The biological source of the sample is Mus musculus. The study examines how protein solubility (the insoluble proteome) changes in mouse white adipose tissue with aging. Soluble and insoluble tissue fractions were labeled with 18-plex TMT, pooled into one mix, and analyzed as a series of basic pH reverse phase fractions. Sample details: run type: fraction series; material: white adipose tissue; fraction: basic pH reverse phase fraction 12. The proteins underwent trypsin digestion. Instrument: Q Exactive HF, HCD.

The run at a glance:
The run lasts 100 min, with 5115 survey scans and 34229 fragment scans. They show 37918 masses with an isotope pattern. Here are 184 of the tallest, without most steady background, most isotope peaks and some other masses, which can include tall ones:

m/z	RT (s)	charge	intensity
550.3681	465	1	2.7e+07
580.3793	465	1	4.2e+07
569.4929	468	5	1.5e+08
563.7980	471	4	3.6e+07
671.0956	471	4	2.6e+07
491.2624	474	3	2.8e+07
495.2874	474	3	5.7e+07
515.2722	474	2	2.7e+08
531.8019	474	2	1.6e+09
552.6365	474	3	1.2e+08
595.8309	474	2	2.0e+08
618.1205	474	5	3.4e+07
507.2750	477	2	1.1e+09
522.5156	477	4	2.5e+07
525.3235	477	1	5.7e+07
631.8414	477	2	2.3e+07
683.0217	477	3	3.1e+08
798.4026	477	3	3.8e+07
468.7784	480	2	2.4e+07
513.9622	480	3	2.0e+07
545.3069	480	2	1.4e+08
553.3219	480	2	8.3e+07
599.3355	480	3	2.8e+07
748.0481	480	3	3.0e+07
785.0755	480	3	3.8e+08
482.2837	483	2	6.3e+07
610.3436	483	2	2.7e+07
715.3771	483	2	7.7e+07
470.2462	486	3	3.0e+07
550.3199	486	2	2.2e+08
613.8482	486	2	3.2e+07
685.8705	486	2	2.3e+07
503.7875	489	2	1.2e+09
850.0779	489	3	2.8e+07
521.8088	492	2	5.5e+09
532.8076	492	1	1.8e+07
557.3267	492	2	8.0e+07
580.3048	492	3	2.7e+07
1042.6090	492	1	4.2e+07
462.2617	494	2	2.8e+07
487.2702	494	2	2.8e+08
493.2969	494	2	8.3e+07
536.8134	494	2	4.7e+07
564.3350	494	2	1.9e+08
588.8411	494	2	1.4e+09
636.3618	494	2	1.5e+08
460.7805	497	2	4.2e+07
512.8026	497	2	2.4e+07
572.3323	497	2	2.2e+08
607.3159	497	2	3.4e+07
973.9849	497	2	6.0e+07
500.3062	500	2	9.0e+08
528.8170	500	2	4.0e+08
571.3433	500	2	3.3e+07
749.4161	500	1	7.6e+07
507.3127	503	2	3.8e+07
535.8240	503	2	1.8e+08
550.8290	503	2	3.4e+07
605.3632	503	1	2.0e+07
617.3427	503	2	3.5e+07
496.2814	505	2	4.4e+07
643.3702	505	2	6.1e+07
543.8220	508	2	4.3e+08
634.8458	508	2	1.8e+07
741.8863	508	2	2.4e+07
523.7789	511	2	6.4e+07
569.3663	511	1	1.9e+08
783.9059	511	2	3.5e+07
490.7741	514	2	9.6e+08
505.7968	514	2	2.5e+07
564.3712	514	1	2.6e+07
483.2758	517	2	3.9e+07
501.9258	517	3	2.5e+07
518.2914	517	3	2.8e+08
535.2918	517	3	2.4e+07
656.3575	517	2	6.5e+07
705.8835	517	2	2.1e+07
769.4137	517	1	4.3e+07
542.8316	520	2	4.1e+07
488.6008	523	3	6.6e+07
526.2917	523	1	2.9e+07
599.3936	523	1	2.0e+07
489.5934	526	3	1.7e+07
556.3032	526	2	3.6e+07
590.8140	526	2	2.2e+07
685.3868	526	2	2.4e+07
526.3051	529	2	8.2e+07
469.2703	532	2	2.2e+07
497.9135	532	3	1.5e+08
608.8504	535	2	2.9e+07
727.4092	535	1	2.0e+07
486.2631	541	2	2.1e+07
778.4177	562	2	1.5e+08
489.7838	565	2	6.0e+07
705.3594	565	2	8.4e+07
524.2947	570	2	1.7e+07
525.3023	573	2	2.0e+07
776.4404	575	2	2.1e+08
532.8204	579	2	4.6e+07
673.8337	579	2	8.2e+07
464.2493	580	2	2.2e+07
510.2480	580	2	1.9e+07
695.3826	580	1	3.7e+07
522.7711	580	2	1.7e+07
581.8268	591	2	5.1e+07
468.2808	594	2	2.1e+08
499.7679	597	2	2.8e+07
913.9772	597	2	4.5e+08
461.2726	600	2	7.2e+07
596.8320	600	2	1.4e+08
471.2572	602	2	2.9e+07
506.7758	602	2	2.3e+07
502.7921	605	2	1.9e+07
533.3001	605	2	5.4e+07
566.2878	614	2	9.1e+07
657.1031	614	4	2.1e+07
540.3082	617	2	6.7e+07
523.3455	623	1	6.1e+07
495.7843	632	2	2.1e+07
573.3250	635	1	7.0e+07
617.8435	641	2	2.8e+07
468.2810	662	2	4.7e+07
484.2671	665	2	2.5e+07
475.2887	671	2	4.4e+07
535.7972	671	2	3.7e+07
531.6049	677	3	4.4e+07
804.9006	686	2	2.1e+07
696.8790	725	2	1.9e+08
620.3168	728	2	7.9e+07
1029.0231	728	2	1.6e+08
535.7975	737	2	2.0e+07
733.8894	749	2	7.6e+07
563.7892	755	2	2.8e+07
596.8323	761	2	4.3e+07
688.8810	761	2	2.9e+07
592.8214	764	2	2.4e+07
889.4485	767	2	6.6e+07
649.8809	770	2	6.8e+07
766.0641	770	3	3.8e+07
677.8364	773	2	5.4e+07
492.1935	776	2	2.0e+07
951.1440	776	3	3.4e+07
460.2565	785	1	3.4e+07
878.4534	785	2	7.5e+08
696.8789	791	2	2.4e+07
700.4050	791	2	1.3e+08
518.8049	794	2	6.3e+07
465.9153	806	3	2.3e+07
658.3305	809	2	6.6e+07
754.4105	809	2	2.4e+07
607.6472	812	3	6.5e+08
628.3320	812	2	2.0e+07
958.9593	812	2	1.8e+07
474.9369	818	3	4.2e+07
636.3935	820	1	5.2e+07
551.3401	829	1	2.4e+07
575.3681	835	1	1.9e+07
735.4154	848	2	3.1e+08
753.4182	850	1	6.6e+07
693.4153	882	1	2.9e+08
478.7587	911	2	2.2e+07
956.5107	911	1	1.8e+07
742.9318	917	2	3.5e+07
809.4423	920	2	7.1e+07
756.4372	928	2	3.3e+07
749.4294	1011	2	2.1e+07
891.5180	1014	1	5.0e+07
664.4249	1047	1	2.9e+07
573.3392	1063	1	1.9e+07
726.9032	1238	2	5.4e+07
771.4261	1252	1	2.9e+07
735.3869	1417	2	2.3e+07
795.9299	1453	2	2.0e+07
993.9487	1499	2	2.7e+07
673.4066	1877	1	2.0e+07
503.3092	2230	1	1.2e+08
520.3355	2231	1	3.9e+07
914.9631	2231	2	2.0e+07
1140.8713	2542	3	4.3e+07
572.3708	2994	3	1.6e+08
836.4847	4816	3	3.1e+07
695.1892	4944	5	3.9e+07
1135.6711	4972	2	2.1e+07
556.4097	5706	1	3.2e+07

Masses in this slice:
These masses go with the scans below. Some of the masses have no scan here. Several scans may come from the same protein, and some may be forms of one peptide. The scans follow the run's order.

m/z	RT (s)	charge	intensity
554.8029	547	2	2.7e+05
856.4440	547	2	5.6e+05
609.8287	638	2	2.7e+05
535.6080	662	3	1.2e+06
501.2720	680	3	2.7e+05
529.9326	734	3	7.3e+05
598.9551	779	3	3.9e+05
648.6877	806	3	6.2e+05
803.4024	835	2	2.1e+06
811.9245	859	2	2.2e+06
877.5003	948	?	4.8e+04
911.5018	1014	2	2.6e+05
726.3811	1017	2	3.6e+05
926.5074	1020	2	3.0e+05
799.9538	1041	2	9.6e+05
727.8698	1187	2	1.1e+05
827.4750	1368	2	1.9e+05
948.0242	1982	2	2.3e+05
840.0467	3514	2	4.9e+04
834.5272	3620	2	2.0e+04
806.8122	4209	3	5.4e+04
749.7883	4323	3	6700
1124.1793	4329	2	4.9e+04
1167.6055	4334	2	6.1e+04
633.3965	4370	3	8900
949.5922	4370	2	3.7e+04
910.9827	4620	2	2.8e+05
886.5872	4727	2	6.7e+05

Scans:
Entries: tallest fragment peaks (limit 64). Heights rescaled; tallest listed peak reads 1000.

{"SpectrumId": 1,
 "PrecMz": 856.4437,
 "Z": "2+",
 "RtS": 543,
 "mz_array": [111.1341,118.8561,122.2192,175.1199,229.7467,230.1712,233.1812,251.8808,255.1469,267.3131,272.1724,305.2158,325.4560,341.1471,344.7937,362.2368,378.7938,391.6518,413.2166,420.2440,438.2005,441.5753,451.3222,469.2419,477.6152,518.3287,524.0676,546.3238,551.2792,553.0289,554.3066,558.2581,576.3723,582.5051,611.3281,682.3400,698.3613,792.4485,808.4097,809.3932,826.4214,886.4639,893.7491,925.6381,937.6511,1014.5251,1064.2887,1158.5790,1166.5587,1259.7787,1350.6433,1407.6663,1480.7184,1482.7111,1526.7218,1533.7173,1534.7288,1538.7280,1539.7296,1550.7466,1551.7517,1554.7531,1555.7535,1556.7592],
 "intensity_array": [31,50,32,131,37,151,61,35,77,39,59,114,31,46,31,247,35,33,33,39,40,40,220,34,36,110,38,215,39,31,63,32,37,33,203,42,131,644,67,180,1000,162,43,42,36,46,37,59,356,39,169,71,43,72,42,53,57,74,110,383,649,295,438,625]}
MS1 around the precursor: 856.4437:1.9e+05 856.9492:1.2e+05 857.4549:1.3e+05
Peaks accounted for:
175.1199 → y1
272.1724 → y2
554.3066 → y6
611.3281 → y7
698.3613 → y8
826.4214 → y9
1166.5587 → y12
1350.6433 → y14
362.2368 → b1
546.3238 → b3
886.4639 → b6
1014.5251 → b7
1158.5790 → b9
255.1469 → y2-NH3
808.4097 → y9-H2O
809.3932 → y9-NH3
518.3287 → a3
341.1471 → int PQD
305.2158 → whole tag
Best hit: (+304.21)-GPSPQDQSGPGGAPR, very strong

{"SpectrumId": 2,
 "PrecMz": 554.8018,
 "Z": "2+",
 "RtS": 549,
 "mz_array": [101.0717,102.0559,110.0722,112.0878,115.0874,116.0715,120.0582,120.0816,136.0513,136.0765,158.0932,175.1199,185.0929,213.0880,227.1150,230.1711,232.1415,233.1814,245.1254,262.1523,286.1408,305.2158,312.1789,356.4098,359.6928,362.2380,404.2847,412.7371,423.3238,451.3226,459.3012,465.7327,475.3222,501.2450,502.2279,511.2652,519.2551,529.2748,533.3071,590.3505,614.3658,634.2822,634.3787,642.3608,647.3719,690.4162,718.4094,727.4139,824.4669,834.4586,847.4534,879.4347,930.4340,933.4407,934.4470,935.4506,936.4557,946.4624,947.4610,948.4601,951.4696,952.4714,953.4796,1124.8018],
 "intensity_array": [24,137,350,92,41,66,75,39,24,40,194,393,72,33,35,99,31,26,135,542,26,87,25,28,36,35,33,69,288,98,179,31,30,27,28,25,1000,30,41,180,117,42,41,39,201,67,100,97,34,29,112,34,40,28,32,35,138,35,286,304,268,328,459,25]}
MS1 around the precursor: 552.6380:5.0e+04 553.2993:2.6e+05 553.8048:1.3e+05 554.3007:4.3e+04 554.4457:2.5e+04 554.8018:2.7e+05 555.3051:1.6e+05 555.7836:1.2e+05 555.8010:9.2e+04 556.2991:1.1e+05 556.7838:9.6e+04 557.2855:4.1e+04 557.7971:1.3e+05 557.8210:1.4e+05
Peaks accounted for:
175.1199 → y1
262.1523 → y2
519.2551 → y5
634.2822 → y6
362.2380 → b1
475.3222 → b2
590.3505 → b3
647.3719 → b4
718.4094 → b5
847.4534 → b6
158.0932 → y1-NH3
245.1254 → y2-NH3
501.2450 → y5-H2O
502.2279 → y5-NH3
690.4162 → a5
286.1408 → int LDG
102.0559 → immonium E
112.0878 → immonium R-NH3
305.2158 → whole tag
Best hit: (+304.21)-GLDGAESR, very strong

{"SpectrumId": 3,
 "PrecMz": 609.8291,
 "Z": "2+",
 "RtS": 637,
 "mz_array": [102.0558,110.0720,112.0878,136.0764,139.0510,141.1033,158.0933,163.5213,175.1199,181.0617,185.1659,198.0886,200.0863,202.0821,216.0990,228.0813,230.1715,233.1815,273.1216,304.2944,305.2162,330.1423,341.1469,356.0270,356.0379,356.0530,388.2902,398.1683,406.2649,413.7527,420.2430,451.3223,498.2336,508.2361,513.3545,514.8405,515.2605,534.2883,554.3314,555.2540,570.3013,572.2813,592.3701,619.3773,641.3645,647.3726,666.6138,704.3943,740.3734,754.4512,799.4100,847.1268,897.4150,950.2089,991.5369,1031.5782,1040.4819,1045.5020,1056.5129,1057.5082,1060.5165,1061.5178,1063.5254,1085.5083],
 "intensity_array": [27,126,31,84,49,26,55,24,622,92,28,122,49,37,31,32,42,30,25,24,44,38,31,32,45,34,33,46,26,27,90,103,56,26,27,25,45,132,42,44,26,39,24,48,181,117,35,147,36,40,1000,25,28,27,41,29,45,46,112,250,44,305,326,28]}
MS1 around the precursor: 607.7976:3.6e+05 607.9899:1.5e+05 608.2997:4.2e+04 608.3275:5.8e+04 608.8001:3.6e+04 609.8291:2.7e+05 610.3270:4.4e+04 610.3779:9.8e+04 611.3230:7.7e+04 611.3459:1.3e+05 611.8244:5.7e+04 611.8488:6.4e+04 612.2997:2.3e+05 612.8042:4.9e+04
Peaks accounted for:
175.1199 → y1
515.2605 → y5
572.2813 → y6
799.4100 → y9
420.2430 → b1
534.2883 → b3
647.3726 → b4
704.3943 → b5
158.0933 → y1-NH3
273.1216 → y2-NH3
330.1423 → y3-NH3
498.2336 → y5-NH3
555.2540 → y6-NH3
619.3773 → a4
341.1469 → int PAGD
112.0878 → immonium R-NH3
305.2162 → whole tag
Best hit: (+304.21)-DGGLGPAGDR, very strong

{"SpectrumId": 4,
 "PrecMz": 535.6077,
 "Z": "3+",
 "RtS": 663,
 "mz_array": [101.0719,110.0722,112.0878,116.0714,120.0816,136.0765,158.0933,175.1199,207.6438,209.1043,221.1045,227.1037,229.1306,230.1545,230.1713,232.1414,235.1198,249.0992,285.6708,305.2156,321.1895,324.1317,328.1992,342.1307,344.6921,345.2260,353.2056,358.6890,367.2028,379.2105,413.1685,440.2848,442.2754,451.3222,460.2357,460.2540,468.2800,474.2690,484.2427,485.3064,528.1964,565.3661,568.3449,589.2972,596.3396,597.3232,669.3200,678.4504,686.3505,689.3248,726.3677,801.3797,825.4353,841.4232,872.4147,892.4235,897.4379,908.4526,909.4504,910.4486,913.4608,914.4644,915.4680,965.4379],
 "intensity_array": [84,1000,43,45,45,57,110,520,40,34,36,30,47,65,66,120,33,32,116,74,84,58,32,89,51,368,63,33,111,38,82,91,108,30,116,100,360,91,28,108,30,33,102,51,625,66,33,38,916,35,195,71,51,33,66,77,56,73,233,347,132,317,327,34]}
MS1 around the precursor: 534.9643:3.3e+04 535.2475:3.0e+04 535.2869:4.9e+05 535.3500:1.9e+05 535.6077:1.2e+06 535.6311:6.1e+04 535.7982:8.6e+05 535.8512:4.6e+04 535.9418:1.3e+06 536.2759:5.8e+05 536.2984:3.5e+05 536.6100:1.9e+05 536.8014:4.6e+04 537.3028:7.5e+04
Peaks accounted for:
175.1199 → y1
345.2260 → y3
460.2540 → y4
589.2972 → y5
686.3505 → y6
801.3797 → y7
872.4147 → y8
468.2800 → b1
596.3396 → b2
367.2028 → b3 2+
460.2357 → b5 2+
158.0933 → y1-NH3
328.1992 → y3-NH3
669.3200 → y6-NH3
358.6890 → b3-NH3 2+
440.2848 → a1
568.3449 → a2
209.1043 → int HA
227.1037 → int PE
324.1317 → int HAD
342.1307 → int DPE
413.1685 → int ADPE
101.0719 → immonium Q
110.0722 → immonium H
112.0878 → immonium R-NH3
136.0765 → immonium Y
305.2156 → whole tag
Best hit: (+304.21)-YQHADPEDAVR, very strong

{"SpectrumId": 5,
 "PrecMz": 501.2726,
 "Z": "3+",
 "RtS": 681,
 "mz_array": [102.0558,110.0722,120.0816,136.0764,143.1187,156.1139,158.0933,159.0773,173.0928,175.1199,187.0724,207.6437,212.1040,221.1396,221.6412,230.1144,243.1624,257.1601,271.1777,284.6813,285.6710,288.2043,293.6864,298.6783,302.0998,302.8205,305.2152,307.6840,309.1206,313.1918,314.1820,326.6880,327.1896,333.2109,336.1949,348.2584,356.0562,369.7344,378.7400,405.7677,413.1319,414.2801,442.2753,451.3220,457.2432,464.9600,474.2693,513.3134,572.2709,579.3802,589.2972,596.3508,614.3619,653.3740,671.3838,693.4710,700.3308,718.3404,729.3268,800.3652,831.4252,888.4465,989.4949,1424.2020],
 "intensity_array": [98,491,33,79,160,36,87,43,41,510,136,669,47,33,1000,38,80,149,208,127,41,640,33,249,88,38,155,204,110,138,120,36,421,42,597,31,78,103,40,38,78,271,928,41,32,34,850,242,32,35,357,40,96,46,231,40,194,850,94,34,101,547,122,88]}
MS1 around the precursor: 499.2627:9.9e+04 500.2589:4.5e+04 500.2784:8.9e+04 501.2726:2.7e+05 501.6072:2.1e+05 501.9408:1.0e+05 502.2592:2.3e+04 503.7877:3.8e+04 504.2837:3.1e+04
Peaks accounted for:
175.1199 → y1
288.2043 → y2
474.2693 → y4
589.2972 → y5
718.3404 → y6
831.4252 → y7
888.4465 → y8
989.4949 → y9
442.2753 → b1
221.6412 → b1 2+
513.3134 → b2
257.1601 → b2 2+
614.3619 → b3
307.6840 → b3 2+
671.3838 → b4
336.1949 → b4 2+
158.0933 → y1-NH3
271.1777 → y2-NH3
457.2432 → y4-NH3
572.2709 → y5-NH3
700.3308 → y6-H2O
596.3508 → b3-H2O
298.6783 → b3-H2O 2+
653.3740 → b4-H2O
327.1896 → b4-H2O 2+
414.2801 → a1
159.0773 → int TG
173.0928 → int AT
187.0724 → int GE
212.1040 → int ATG-H2O
230.1144 → int ATG
302.0998 → int EDG
102.0558 → immonium E
110.0722 → immonium H
305.2152 → whole tag
Best hit: (+304.21)-HATGIEDGELR, very strong

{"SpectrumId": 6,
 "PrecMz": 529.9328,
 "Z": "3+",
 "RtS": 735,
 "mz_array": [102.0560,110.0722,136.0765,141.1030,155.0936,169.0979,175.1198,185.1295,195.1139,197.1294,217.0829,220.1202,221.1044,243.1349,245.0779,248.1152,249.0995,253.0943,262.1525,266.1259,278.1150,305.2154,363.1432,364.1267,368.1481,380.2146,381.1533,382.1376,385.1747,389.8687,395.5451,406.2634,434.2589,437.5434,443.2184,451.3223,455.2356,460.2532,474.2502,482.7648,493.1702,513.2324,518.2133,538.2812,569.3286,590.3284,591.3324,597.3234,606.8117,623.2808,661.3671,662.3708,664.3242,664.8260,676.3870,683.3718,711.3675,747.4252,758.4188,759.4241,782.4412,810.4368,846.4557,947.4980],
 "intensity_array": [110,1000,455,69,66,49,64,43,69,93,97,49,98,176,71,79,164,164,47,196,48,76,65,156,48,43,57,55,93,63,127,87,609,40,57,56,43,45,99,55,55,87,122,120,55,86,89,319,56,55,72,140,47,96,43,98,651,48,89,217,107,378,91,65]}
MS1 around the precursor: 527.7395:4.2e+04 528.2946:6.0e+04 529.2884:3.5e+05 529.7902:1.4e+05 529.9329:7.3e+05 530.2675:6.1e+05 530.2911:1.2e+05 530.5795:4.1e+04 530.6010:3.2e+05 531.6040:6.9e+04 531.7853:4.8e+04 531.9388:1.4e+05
Peaks accounted for:
513.2324 → y4
434.2589 → b1
597.3234 → b2
711.3675 → b3
810.4368 → b4
947.4980 → b5
474.2502 → b5 2+
538.2812 → b6 2+
606.8117 → b7 2+
664.3242 → b8 2+
243.1349 → y2-H2O
248.1152 → y4-H2O 2+
623.2808 → y5-H2O
406.2634 → a1
569.3286 → a2
683.3718 → a3
782.4412 → a4
217.0829 → int DE-CO
245.0779 → int DE
253.0943 → int HD
266.1259 → int HQ
278.1150 → int YN
364.1267 → int HDE-H2O
381.1533 → int QHD
382.1376 → int HDE
518.2133 → int HQHD
102.0560 → immonium E
110.0722 → immonium H
136.0765 → immonium Y
305.2154 → whole tag
Best hit: (+304.21)-EYNVHQHDEL, very strong

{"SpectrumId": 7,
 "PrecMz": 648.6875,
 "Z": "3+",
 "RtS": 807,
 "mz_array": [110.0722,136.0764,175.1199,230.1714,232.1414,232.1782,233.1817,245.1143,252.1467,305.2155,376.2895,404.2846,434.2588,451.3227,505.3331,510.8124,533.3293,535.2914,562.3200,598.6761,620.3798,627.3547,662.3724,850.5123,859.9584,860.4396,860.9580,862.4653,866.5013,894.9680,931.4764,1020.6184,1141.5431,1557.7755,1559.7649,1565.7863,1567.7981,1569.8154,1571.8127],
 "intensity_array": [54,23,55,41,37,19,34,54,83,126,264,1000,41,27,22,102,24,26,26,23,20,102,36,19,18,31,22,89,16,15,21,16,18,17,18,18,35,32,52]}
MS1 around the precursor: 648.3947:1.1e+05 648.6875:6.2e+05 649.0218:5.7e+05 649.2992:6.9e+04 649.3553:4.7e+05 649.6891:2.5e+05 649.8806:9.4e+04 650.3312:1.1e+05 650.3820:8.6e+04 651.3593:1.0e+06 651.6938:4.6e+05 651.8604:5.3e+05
Peaks accounted for:
175.1199 → y1
232.1414 → y2
850.5123 → y5
1020.6184 → y7
510.8124 → y7 2+
434.2588 → b1
533.3293 → b2
662.3724 → b3
860.4396 → b5-CH4SO
931.4764 → b6-CH4SO
505.3331 → a2
627.3547 → p-CH4SO 3+
305.2155 → whole tag
Best hit: (+304.21)-EVEM(+15.99)DAVGK(+304.21)EGR, strong

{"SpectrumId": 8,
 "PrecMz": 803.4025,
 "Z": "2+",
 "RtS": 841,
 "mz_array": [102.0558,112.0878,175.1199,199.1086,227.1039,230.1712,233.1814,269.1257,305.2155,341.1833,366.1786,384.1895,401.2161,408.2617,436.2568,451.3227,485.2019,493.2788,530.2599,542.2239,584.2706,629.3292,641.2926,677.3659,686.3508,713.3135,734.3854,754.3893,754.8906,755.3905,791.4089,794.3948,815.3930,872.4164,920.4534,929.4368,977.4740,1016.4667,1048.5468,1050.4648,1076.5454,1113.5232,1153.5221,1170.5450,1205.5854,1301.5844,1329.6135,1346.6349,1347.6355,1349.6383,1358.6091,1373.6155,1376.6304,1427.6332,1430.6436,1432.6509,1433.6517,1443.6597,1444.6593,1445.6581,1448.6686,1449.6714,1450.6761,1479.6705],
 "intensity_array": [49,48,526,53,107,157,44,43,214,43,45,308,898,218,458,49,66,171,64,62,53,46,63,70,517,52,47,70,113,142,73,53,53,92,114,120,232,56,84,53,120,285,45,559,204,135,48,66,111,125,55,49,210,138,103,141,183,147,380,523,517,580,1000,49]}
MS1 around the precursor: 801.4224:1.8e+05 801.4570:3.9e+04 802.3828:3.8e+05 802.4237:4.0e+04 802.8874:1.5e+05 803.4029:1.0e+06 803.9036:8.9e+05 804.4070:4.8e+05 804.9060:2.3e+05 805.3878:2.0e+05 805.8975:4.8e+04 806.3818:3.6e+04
Peaks accounted for:
175.1199 → y1
401.2161 → y3
530.2599 → y4
629.3292 → y5
686.3508 → y6
815.3930 → y7
872.4164 → y8
929.4368 → y9
1016.4667 → y10
1113.5232 → y11
1170.5450 → y12
436.2568 → b1
493.2788 → b2
677.3659 → b4
734.3854 → b5
791.4089 → b6
920.4534 → b7
977.4740 → b8
1076.5454 → b9
1205.5854 → b10
384.1895 → y3-NH3
1153.5221 → y12-NH3
408.2617 → a1
1048.5468 → a9
794.3948 → p-H2O 2+
199.1086 → int EP-CO
227.1039 → int EP
485.2019 → int PSGGEG
102.0558 → immonium E
112.0878 → immonium R-NH3
305.2155 → whole tag
Best hit: (+304.21)-MGPSGGEGVEPER, very strong

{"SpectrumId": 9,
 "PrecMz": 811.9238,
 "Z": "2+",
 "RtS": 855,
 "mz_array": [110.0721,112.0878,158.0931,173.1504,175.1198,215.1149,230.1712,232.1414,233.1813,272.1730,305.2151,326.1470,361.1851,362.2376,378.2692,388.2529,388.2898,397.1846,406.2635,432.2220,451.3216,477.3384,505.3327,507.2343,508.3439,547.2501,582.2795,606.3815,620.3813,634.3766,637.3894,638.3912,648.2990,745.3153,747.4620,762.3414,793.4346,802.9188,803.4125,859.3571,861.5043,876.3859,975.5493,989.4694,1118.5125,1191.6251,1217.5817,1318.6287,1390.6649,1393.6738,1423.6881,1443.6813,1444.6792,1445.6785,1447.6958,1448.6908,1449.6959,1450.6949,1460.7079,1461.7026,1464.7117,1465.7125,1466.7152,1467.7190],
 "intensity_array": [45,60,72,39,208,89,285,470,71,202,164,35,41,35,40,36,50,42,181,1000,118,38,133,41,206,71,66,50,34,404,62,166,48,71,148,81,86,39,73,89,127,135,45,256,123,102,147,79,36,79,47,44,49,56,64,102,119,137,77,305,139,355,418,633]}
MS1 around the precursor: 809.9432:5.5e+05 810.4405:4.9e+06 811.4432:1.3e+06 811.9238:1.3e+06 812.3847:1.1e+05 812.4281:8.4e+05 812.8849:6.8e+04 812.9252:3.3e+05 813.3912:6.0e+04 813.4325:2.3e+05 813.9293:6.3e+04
Peaks accounted for:
175.1198 → y1
232.1414 → y2
361.1851 → y3
432.2220 → y4
547.2501 → y5
648.2990 → y6
762.3414 → y7
876.3859 → y8
989.4694 → y9
1118.5125 → y10
1217.5817 → y11
406.2635 → b1
505.3327 → b2
634.3766 → b3
747.4620 → b4
861.5043 → b5
975.5493 → b6
1191.6251 → b8
158.0931 → y1-NH3
215.1149 → y2-NH3
745.3153 → y7-NH3
859.3571 → y8-NH3
378.2692 → a1
477.3384 → a2
606.3815 → a3
802.9188 → p-H2O 2+
803.4125 → p-NH3 2+
112.0878 → immonium R-NH3
305.2151 → whole tag
Best hit: (+304.21)-TVEINNTDAEGR, very strong

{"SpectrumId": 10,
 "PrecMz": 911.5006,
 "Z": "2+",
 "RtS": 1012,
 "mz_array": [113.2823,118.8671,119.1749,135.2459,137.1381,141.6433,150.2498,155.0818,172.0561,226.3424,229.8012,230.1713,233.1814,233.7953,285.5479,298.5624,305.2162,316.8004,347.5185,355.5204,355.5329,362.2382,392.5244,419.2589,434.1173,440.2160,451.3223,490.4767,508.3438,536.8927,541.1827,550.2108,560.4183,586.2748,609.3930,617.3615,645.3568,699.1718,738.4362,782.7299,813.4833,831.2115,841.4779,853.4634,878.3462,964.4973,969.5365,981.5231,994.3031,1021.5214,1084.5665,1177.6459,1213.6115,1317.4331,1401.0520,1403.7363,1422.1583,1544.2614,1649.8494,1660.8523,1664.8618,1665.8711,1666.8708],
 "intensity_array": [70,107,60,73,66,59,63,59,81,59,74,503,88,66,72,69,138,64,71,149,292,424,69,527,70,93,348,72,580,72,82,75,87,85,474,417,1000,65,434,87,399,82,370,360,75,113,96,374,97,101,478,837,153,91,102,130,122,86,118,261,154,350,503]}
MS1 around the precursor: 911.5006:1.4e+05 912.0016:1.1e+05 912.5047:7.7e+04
Peaks accounted for:
451.3223 → y1
508.3438 → y2
609.3930 → y3
738.4362 → y4
853.4634 → y5
981.5231 → y6
1177.6459 → y8
1403.7363 → y10
362.2382 → b1
419.2589 → b2
645.3568 → b4
841.4779 → b6
969.5365 → b7
1084.5665 → b8
1213.6115 → b9
964.4973 → y6-NH3
617.3615 → a4
813.4833 → a6
155.0818 → int GP
440.2160 → int PVQD
305.2162 → whole tag
Best hit: (+304.21)-GGPEPVQDETGK(+304.21), very strong

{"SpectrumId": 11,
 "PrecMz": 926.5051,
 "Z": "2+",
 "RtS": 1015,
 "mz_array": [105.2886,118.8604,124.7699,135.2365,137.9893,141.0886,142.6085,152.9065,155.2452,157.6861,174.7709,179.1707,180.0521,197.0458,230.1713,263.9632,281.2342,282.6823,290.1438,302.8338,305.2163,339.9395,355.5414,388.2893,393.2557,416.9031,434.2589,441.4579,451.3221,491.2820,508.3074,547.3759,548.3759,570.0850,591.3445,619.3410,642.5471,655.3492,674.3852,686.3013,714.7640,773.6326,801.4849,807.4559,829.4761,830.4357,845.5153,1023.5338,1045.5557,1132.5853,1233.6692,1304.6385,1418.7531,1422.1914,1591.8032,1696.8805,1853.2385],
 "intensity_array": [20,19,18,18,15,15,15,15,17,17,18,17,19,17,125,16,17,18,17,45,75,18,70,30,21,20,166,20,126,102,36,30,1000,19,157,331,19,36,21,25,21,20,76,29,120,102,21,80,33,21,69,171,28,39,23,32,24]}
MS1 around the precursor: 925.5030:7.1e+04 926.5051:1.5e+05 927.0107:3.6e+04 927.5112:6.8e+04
Peaks accounted for:
451.3221 → y1
548.3759 → y2
807.4559 → y5
1023.5338 → y7
1233.6692 → y9
1418.7531 → y11
434.2589 → b1
491.2820 → b2
619.3410 → b3
829.4761 → b5
1045.5557 → b7
1132.5853 → b8
1304.6385 → b10
591.3445 → a3
801.4849 → a5
305.2163 → whole tag
Best hit: (+304.21)-EGQPISESGDPK(+304.21), very strong

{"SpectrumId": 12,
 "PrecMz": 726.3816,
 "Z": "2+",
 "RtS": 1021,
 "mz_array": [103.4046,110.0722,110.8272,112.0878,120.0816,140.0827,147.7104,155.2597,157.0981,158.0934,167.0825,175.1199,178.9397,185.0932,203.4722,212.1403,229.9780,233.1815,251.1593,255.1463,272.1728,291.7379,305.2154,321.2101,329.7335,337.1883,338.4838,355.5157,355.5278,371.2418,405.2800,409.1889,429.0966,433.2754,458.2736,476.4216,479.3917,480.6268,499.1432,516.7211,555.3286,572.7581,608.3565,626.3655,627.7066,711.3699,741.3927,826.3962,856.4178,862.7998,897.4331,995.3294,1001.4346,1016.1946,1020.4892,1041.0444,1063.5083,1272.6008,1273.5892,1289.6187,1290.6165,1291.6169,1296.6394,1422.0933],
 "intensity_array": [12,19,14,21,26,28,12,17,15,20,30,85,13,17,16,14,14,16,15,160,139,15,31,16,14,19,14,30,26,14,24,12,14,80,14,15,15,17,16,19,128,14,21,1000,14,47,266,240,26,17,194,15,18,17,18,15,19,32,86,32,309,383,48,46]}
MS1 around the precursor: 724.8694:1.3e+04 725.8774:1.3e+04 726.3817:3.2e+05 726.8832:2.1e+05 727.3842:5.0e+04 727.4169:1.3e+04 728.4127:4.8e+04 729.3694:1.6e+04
Peaks accounted for:
175.1199 → y1
272.1728 → y2
371.2418 → y3
458.2736 → y4
555.3286 → y5
626.3655 → y6
741.3927 → y7
856.4178 → y8
433.2754 → b1
711.3699 → b3
826.3962 → b4
897.4331 → b5
158.0934 → y1-NH3
255.1463 → y2-NH3
608.3565 → y6-H2O
1063.5083 → b7-H2O
405.2800 → a1
157.0981 → int PS-CO
167.0825 → int PS-H2O
185.0932 → int PS
112.0878 → immonium R-NH3
305.2154 → whole tag
Best hit: (+304.21)-QYDDAPSVPR, very strong

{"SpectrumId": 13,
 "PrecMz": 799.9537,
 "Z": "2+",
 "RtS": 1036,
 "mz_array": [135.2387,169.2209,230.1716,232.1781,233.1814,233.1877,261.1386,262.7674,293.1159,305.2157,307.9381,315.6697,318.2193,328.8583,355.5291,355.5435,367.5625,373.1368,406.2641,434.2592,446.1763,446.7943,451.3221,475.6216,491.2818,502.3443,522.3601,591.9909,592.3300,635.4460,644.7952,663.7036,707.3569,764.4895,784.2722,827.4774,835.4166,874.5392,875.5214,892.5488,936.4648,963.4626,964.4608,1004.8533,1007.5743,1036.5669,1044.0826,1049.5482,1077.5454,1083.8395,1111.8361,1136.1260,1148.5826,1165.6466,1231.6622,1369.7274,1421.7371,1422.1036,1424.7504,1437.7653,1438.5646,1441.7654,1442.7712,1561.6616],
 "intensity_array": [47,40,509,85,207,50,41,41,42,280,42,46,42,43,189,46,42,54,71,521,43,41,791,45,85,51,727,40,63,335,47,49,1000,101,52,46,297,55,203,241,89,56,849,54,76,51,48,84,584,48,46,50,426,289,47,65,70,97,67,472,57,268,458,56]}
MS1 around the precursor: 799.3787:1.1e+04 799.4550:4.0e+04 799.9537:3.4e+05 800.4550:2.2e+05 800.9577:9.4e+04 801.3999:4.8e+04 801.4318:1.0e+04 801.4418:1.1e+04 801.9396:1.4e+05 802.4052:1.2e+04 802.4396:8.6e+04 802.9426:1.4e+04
Peaks accounted for:
451.3221 → y1
522.3601 → y2
635.4460 → y3
764.4895 → y4
892.5488 → y5
1007.5743 → y6
1165.6466 → y8
434.2592 → b1
491.2818 → b2
592.3300 → b3
707.3569 → b4
835.4166 → b5
964.4608 → b6
1077.5454 → b7
1148.5826 → b8
874.5392 → y5-H2O
875.5214 → y5-NH3
406.2641 → a1
936.4648 → a6
1049.5482 → a7
373.1368 → int DQE
305.2157 → whole tag
Best hit: (+304.21)-EGTDQELAK(+304.21), very strong

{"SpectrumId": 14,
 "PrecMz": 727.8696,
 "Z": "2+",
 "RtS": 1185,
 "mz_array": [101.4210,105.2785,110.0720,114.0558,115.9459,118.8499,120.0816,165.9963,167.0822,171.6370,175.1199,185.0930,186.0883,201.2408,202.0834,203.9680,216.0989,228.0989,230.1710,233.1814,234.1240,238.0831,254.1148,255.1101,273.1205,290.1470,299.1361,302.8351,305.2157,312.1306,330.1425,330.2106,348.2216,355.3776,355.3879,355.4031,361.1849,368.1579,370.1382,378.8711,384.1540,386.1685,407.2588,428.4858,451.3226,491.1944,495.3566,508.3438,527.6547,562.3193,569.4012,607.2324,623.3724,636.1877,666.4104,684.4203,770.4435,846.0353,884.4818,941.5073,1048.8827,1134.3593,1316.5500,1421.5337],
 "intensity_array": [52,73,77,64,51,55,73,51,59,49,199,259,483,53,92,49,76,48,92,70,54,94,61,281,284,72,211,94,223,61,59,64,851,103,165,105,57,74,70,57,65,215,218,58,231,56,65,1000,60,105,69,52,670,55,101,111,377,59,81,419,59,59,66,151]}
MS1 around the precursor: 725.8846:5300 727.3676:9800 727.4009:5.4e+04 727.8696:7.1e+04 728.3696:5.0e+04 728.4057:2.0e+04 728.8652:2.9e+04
Peaks accounted for:
451.3226 → y1
508.3438 → y2
623.3724 → y3
770.4435 → y4
884.4818 → y5
941.5073 → y6
114.0558 → b1
185.0930 → b2
299.1361 → b3
386.1685 → b4
167.0822 → b2-H2O
368.1579 → b4-H2O
255.1101 → int ANS-H2O
273.1205 → int ANS
312.1306 → int NSQ-H2O
330.1425 → int NSQ
120.0816 → immonium F
305.2157 → whole tag
Best hit: (+42.01)-AANSQGNFDGK(+304.21), very strong

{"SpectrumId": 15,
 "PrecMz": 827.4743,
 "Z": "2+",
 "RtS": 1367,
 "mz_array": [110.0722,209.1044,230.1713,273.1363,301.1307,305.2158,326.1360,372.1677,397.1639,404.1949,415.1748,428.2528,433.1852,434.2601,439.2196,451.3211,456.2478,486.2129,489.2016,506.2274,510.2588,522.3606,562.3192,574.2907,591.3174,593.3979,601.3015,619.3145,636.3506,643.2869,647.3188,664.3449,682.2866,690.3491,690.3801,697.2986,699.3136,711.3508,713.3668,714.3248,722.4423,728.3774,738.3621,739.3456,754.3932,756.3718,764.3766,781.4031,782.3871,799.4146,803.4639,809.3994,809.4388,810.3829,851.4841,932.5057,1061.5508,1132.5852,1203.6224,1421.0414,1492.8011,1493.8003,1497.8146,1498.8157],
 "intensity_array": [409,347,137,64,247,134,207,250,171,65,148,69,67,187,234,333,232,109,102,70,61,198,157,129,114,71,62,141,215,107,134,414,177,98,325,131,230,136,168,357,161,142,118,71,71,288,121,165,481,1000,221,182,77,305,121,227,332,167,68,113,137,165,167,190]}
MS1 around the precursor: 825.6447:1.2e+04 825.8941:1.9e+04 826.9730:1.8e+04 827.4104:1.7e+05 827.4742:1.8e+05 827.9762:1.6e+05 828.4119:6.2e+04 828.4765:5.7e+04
Peaks accounted for:
451.3211 → y1
522.3606 → y2
593.3979 → y3
722.4423 → y4
851.4841 → y5
434.2601 → b1
562.3192 → b2
690.3801 → b3
803.4639 → b4
932.5057 → b5
1061.5508 → b6
1132.5852 → b7
1203.6224 → b8
305.2158 → whole tag
Best hit: (+304.21)-EQQLEEAAK(+304.21), very strong

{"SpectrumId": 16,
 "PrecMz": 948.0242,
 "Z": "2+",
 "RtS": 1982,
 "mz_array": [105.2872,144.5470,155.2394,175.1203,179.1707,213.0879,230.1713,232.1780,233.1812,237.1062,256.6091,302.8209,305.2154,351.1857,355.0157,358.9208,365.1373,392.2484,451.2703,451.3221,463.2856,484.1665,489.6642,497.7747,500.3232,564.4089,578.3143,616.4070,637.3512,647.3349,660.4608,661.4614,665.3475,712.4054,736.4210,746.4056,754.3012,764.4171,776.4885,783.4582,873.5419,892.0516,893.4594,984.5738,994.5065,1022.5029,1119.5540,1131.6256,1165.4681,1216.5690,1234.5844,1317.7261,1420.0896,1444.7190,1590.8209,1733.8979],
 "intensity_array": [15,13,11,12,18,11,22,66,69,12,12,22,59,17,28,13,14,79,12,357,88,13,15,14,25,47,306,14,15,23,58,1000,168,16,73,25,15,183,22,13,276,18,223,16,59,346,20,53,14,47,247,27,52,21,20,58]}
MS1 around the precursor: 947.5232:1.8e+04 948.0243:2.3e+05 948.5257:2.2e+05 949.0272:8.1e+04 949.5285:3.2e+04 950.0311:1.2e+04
Peaks accounted for:
451.3221 → y1
564.4089 → y2
661.4614 → y3
776.4885 → y4
873.5419 → y5
1131.6256 → y7
1317.7261 → y9
392.2484 → b1
463.2856 → b2
578.3143 → b3
665.3475 → b4
764.4171 → b5
893.4594 → b6
1022.5029 → b7
1119.5540 → b8
1234.5844 → b9
1444.7190 → b11
984.5738 → y6-H2O
647.3349 → b4-H2O
746.4056 → b5-H2O
1216.5690 → b9-H2O
637.3512 → a4
736.4210 → a5
994.5065 → a7
213.0879 → int PD
305.2154 → whole tag
Best hit: (+304.21)-SADSVEEPDPLK(+304.21), very strong

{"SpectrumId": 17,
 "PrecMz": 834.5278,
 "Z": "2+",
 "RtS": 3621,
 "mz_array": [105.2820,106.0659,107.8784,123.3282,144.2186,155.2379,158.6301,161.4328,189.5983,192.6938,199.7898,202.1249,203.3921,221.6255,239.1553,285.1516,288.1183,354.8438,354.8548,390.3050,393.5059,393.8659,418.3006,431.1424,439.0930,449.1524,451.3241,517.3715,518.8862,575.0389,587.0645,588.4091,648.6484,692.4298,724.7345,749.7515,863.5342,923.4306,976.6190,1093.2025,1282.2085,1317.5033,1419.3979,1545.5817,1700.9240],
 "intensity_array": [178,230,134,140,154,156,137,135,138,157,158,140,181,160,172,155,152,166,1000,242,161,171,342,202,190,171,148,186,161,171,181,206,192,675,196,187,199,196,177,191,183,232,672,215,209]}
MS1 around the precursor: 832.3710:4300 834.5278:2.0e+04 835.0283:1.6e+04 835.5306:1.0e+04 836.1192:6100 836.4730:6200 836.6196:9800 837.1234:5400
Peaks accounted for:
451.3241 → y1
692.4298 → y4
418.3006 → b1
517.3715 → b2
588.4091 → b3
863.5342 → b5
976.6190 → b6
390.3050 → a1
Best hit: (+304.21)-LVAFQLPGSK(+304.21), very strong

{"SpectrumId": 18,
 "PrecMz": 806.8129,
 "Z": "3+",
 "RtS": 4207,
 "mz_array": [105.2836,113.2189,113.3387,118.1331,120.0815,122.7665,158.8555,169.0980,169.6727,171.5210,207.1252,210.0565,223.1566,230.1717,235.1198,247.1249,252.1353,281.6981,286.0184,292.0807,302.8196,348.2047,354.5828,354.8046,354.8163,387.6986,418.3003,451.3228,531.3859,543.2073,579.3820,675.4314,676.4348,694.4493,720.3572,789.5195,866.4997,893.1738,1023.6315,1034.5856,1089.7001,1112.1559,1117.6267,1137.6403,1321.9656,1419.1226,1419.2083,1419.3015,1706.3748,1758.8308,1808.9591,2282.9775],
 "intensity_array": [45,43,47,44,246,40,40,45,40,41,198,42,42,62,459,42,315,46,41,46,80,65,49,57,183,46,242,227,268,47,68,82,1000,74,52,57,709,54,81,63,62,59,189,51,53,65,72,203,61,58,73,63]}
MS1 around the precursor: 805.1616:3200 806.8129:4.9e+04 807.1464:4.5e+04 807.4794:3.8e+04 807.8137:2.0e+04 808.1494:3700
Peaks accounted for:
451.3228 → y1
579.3820 → y2
676.4348 → y3
789.5195 → y4
1023.6315 → y6
418.3003 → b1
531.3859 → b2
694.4493 → b3
866.4997 → b5
1034.5856 → b7
1117.6267 → b8-H2O
169.0980 → int PA
207.1252 → int PH-CO
235.1198 → int PH
348.2047 → int LPH
120.0815 → immonium F
Best hit: (+304.21)-IIYGDPATFLPHLPQK(+304.21), very strong

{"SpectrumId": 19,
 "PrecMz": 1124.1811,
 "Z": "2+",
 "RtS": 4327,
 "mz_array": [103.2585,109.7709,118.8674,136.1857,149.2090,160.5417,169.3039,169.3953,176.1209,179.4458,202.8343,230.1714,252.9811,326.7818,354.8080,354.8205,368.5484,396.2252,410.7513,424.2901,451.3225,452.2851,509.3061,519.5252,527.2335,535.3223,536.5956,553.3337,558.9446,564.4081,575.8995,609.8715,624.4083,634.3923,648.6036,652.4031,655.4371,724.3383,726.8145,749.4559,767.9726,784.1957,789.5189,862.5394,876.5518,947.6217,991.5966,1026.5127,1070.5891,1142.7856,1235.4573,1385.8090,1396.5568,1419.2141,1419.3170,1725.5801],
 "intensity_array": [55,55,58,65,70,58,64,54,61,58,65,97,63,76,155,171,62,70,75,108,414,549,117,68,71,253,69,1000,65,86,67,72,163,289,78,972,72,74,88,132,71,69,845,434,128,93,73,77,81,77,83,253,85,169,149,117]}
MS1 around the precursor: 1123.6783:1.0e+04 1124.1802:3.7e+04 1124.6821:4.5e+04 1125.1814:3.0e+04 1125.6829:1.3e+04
Peaks accounted for:
451.3225 → y1
564.4081 → y2
789.5189 → y4
876.5518 → y5
1385.8090 → y10
452.2851 → b1
553.3337 → b2
652.4031 → b3
749.4559 → b4
862.5394 → b5
535.3223 → b2-H2O
634.3923 → b3-H2O
424.2901 → a1
624.4083 → a3
396.2252 → int PALN
Best hit: (+304.21)-FTVPIPALNNSPQLK(+304.21), very strong

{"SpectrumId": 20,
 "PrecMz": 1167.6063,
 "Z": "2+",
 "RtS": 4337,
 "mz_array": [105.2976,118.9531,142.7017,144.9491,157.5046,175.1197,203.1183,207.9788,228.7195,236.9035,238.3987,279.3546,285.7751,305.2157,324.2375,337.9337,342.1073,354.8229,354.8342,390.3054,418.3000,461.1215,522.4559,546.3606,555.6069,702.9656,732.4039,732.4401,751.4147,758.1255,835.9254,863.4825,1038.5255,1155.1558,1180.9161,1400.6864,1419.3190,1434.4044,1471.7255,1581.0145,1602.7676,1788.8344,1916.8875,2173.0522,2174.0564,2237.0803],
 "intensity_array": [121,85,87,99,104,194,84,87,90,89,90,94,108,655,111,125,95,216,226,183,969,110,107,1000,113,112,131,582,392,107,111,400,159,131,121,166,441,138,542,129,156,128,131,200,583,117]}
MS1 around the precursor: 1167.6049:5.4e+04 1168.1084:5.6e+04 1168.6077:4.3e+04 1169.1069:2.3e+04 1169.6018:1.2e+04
Peaks accounted for:
175.1197 → y1
751.4147 → y6
1038.5255 → y9
1400.6864 → y13
1471.7255 → y14
1602.7676 → y15
1788.8344 → y16
418.3000 → b1
546.3606 → b2
732.4401 → b3
863.4825 → b4
390.3054 → a1
305.2157 → whole tag
Best hit: (+304.21)-LQWMAGGTFTGEALQYTR, strong

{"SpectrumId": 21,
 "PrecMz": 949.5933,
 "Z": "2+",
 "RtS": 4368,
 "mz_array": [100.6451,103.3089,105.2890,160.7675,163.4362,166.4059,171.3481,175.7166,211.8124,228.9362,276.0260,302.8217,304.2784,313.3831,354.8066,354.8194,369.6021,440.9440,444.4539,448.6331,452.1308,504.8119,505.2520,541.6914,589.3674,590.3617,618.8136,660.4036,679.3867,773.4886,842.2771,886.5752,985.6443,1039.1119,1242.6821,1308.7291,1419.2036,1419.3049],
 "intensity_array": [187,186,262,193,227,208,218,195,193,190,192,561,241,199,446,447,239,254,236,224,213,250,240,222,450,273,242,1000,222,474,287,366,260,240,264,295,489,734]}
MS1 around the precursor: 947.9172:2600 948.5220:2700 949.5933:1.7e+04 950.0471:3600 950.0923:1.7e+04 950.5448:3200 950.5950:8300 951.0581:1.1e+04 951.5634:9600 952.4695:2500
Peaks accounted for:
589.3674 → b4
660.4036 → b5
773.4886 → b6
886.5752 → b7
985.6443 → b8
Best hit: (+304.21)-GAVGALLVYDIAK(+304.21), strong

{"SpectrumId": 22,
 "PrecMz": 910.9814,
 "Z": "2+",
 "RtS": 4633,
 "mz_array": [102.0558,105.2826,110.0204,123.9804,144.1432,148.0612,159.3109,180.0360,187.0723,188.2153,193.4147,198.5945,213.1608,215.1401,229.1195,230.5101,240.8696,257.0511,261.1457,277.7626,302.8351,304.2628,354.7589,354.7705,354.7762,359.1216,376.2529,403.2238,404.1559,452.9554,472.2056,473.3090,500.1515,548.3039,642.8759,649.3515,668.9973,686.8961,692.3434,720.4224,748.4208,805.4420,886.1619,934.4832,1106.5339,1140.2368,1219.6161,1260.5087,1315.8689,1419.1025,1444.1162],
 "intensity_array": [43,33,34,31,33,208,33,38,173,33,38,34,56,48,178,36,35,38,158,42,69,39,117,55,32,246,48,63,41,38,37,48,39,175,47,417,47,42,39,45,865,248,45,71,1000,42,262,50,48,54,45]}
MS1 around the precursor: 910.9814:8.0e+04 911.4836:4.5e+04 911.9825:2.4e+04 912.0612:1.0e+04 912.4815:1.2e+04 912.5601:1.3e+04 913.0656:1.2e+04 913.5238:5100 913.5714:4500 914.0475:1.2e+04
Peaks accounted for:
148.0612 → y1
261.1457 → y2
376.2529 → b1
548.3039 → b3
649.3515 → b4
748.4208 → b5
805.4420 → b6
934.4832 → b7
1106.5339 → b9
1219.6161 → b10
720.4224 → a5
187.0723 → int GE
213.1608 → int LV
229.1195 → int DL
359.1216 → int GEGD
102.0558 → immonium E
Best hit: (+304.21)-AGDTVGEGDLLVELE, very strong

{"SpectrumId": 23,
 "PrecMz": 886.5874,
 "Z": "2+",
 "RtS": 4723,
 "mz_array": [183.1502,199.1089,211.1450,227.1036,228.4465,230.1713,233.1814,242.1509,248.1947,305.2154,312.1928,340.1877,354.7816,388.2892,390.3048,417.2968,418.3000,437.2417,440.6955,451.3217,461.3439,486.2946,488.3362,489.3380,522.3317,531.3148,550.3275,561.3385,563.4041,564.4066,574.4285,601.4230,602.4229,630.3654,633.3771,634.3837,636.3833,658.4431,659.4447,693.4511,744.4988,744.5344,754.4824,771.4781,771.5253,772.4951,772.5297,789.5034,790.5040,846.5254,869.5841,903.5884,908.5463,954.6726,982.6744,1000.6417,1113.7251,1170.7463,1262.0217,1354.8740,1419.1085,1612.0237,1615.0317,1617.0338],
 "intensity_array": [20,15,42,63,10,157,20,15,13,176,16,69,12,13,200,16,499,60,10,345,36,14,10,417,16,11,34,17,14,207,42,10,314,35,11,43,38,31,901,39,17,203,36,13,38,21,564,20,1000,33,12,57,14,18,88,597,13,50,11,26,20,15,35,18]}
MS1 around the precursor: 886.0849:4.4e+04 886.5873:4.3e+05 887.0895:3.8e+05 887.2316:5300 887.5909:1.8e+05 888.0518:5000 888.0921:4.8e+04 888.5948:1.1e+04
Peaks accounted for:
451.3217 → y1
564.4066 → y2
693.4511 → y3
790.5040 → y4
903.5884 → y5
1000.6417 → y6
1113.7251 → y7
1170.7463 → y8
1354.8740 → y10
418.3000 → b1
489.3380 → b2
602.4229 → b3
659.4447 → b4
772.5297 → b5
869.5841 → b6
982.6744 → b7
772.4951 → y4-H2O
390.3048 → a1
461.3439 → a2
574.4285 → a3
744.5344 → a5
954.6726 → a7
183.1502 → int IP-CO
199.1089 → int PE-CO
211.1450 → int IP
227.1036 → int PE
242.1509 → int ALG
340.1877 → int LPE
437.2417 → int PLPE
550.3275 → int PLPEI
305.2154 → whole tag
Best hit: (+304.21)-IALGIPLPEIK(+304.21), very strong

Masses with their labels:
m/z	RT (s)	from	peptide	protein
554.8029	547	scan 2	(+304.21)-GLDGAESR	Rnf213
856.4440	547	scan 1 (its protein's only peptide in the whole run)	(+304.21)-GPSPQDQSGPGGAPR	Clptm1 (rests on one peptide)
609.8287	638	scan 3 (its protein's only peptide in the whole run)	(+304.21)-DGGLGPAGDR	Dok3 (rests on one peptide)
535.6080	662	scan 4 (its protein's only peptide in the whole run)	(+304.21)-YQHADPEDAVR	Napepld (rests on one peptide)
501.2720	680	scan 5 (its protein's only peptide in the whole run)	(+304.21)-HATGIEDGELR	Cul4b (rests on one peptide)
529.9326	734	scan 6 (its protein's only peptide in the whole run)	(+304.21)-EYNVHQHDEL	Fkbp7 (rests on one peptide)
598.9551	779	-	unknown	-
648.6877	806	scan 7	(+304.21)-EVEM(+15.99)DAVGK(+304.21)EGR	Cps1
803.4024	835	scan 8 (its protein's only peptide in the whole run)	(+304.21)-MGPSGGEGVEPER	Lasp1 (rests on one peptide)
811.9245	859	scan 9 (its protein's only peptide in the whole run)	(+304.21)-TVEINNTDAEGR	Npepl1 (rests on one peptide)
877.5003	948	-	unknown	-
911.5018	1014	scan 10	(+304.21)-GGPEPVQDETGK(+304.21)	Sipa1
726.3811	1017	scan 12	(+304.21)-QYDDAPSVPR	Jcad
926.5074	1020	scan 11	(+304.21)-EGQPISESGDPK(+304.21)	Sipa1
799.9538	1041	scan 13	(+304.21)-EGTDQELAK(+304.21)	Numa1
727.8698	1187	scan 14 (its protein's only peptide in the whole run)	(+42.01)-AANSQGNFDGK(+304.21)	Fundc2 (rests on one peptide)
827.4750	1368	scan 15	(+304.21)-EQQLEEAAK(+304.21)	Numa1
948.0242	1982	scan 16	(+304.21)-SADSVEEPDPLK(+304.21)	Jcad
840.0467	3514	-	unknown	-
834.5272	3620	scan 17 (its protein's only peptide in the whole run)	(+304.21)-LVAFQLPGSK(+304.21)	Chsy1 (rests on one peptide)
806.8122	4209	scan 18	(+304.21)-IIYGDPATFLPHLPQK(+304.21)	Rnf213
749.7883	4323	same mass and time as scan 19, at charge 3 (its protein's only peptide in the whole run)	(+304.21)-FTVPIPALNNSPQLK(+304.21)	Snx15 (rests on one peptide)
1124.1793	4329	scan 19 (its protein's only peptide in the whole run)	(+304.21)-FTVPIPALNNSPQLK(+304.21)	Snx15 (rests on one peptide)
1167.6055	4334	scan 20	(+304.21)-LQWMAGGTFTGEALQYTR	Col6a1
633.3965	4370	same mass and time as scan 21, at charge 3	(+304.21)-GAVGALLVYDIAK(+304.21)	Rab11b (or a close relative)
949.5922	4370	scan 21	(+304.21)-GAVGALLVYDIAK(+304.21)	Rab11b (or a close relative)
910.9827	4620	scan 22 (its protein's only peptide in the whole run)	(+304.21)-AGDTVGEGDLLVELE	Pcca (rests on one peptide)
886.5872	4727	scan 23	(+304.21)-IALGIPLPEIK(+304.21)	Cps1

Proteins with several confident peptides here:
- Scans 2 and 18: 2 peptides of E3 ubiquitin-protein ligase RNF213 (Rnf213, E9Q555). These scans cover residues 2993-3000 and 4660-4675 of its 5148 residues.
- Scans 7 and 23: 2 peptides of Carbamoyl-phosphate synthase [ammonia], mitochondrial (Cps1, Q8C196). These scans cover residues 741-751 and 1175-1186 of its 1500 residues.
- Scans 10 and 11: 2 peptides of Signal-induced proliferation-associated protein 1 (Sipa1, P46062). These scans cover residues 781-792 and 944-955 of its 1037 residues.
- Scans 12 and 16: 2 peptides of Junctional cadherin 5-associated protein (Jcad, Q5DTX6). These scans cover residues 472-481 and 1245-1256 of its 1320 residues.
- Scans 13 and 15: 2 peptides of Nuclear mitotic apparatus protein 1 (Numa1, E9Q7G0). These scans cover residues 558-566 and 1047-1055 of its 2094 residues.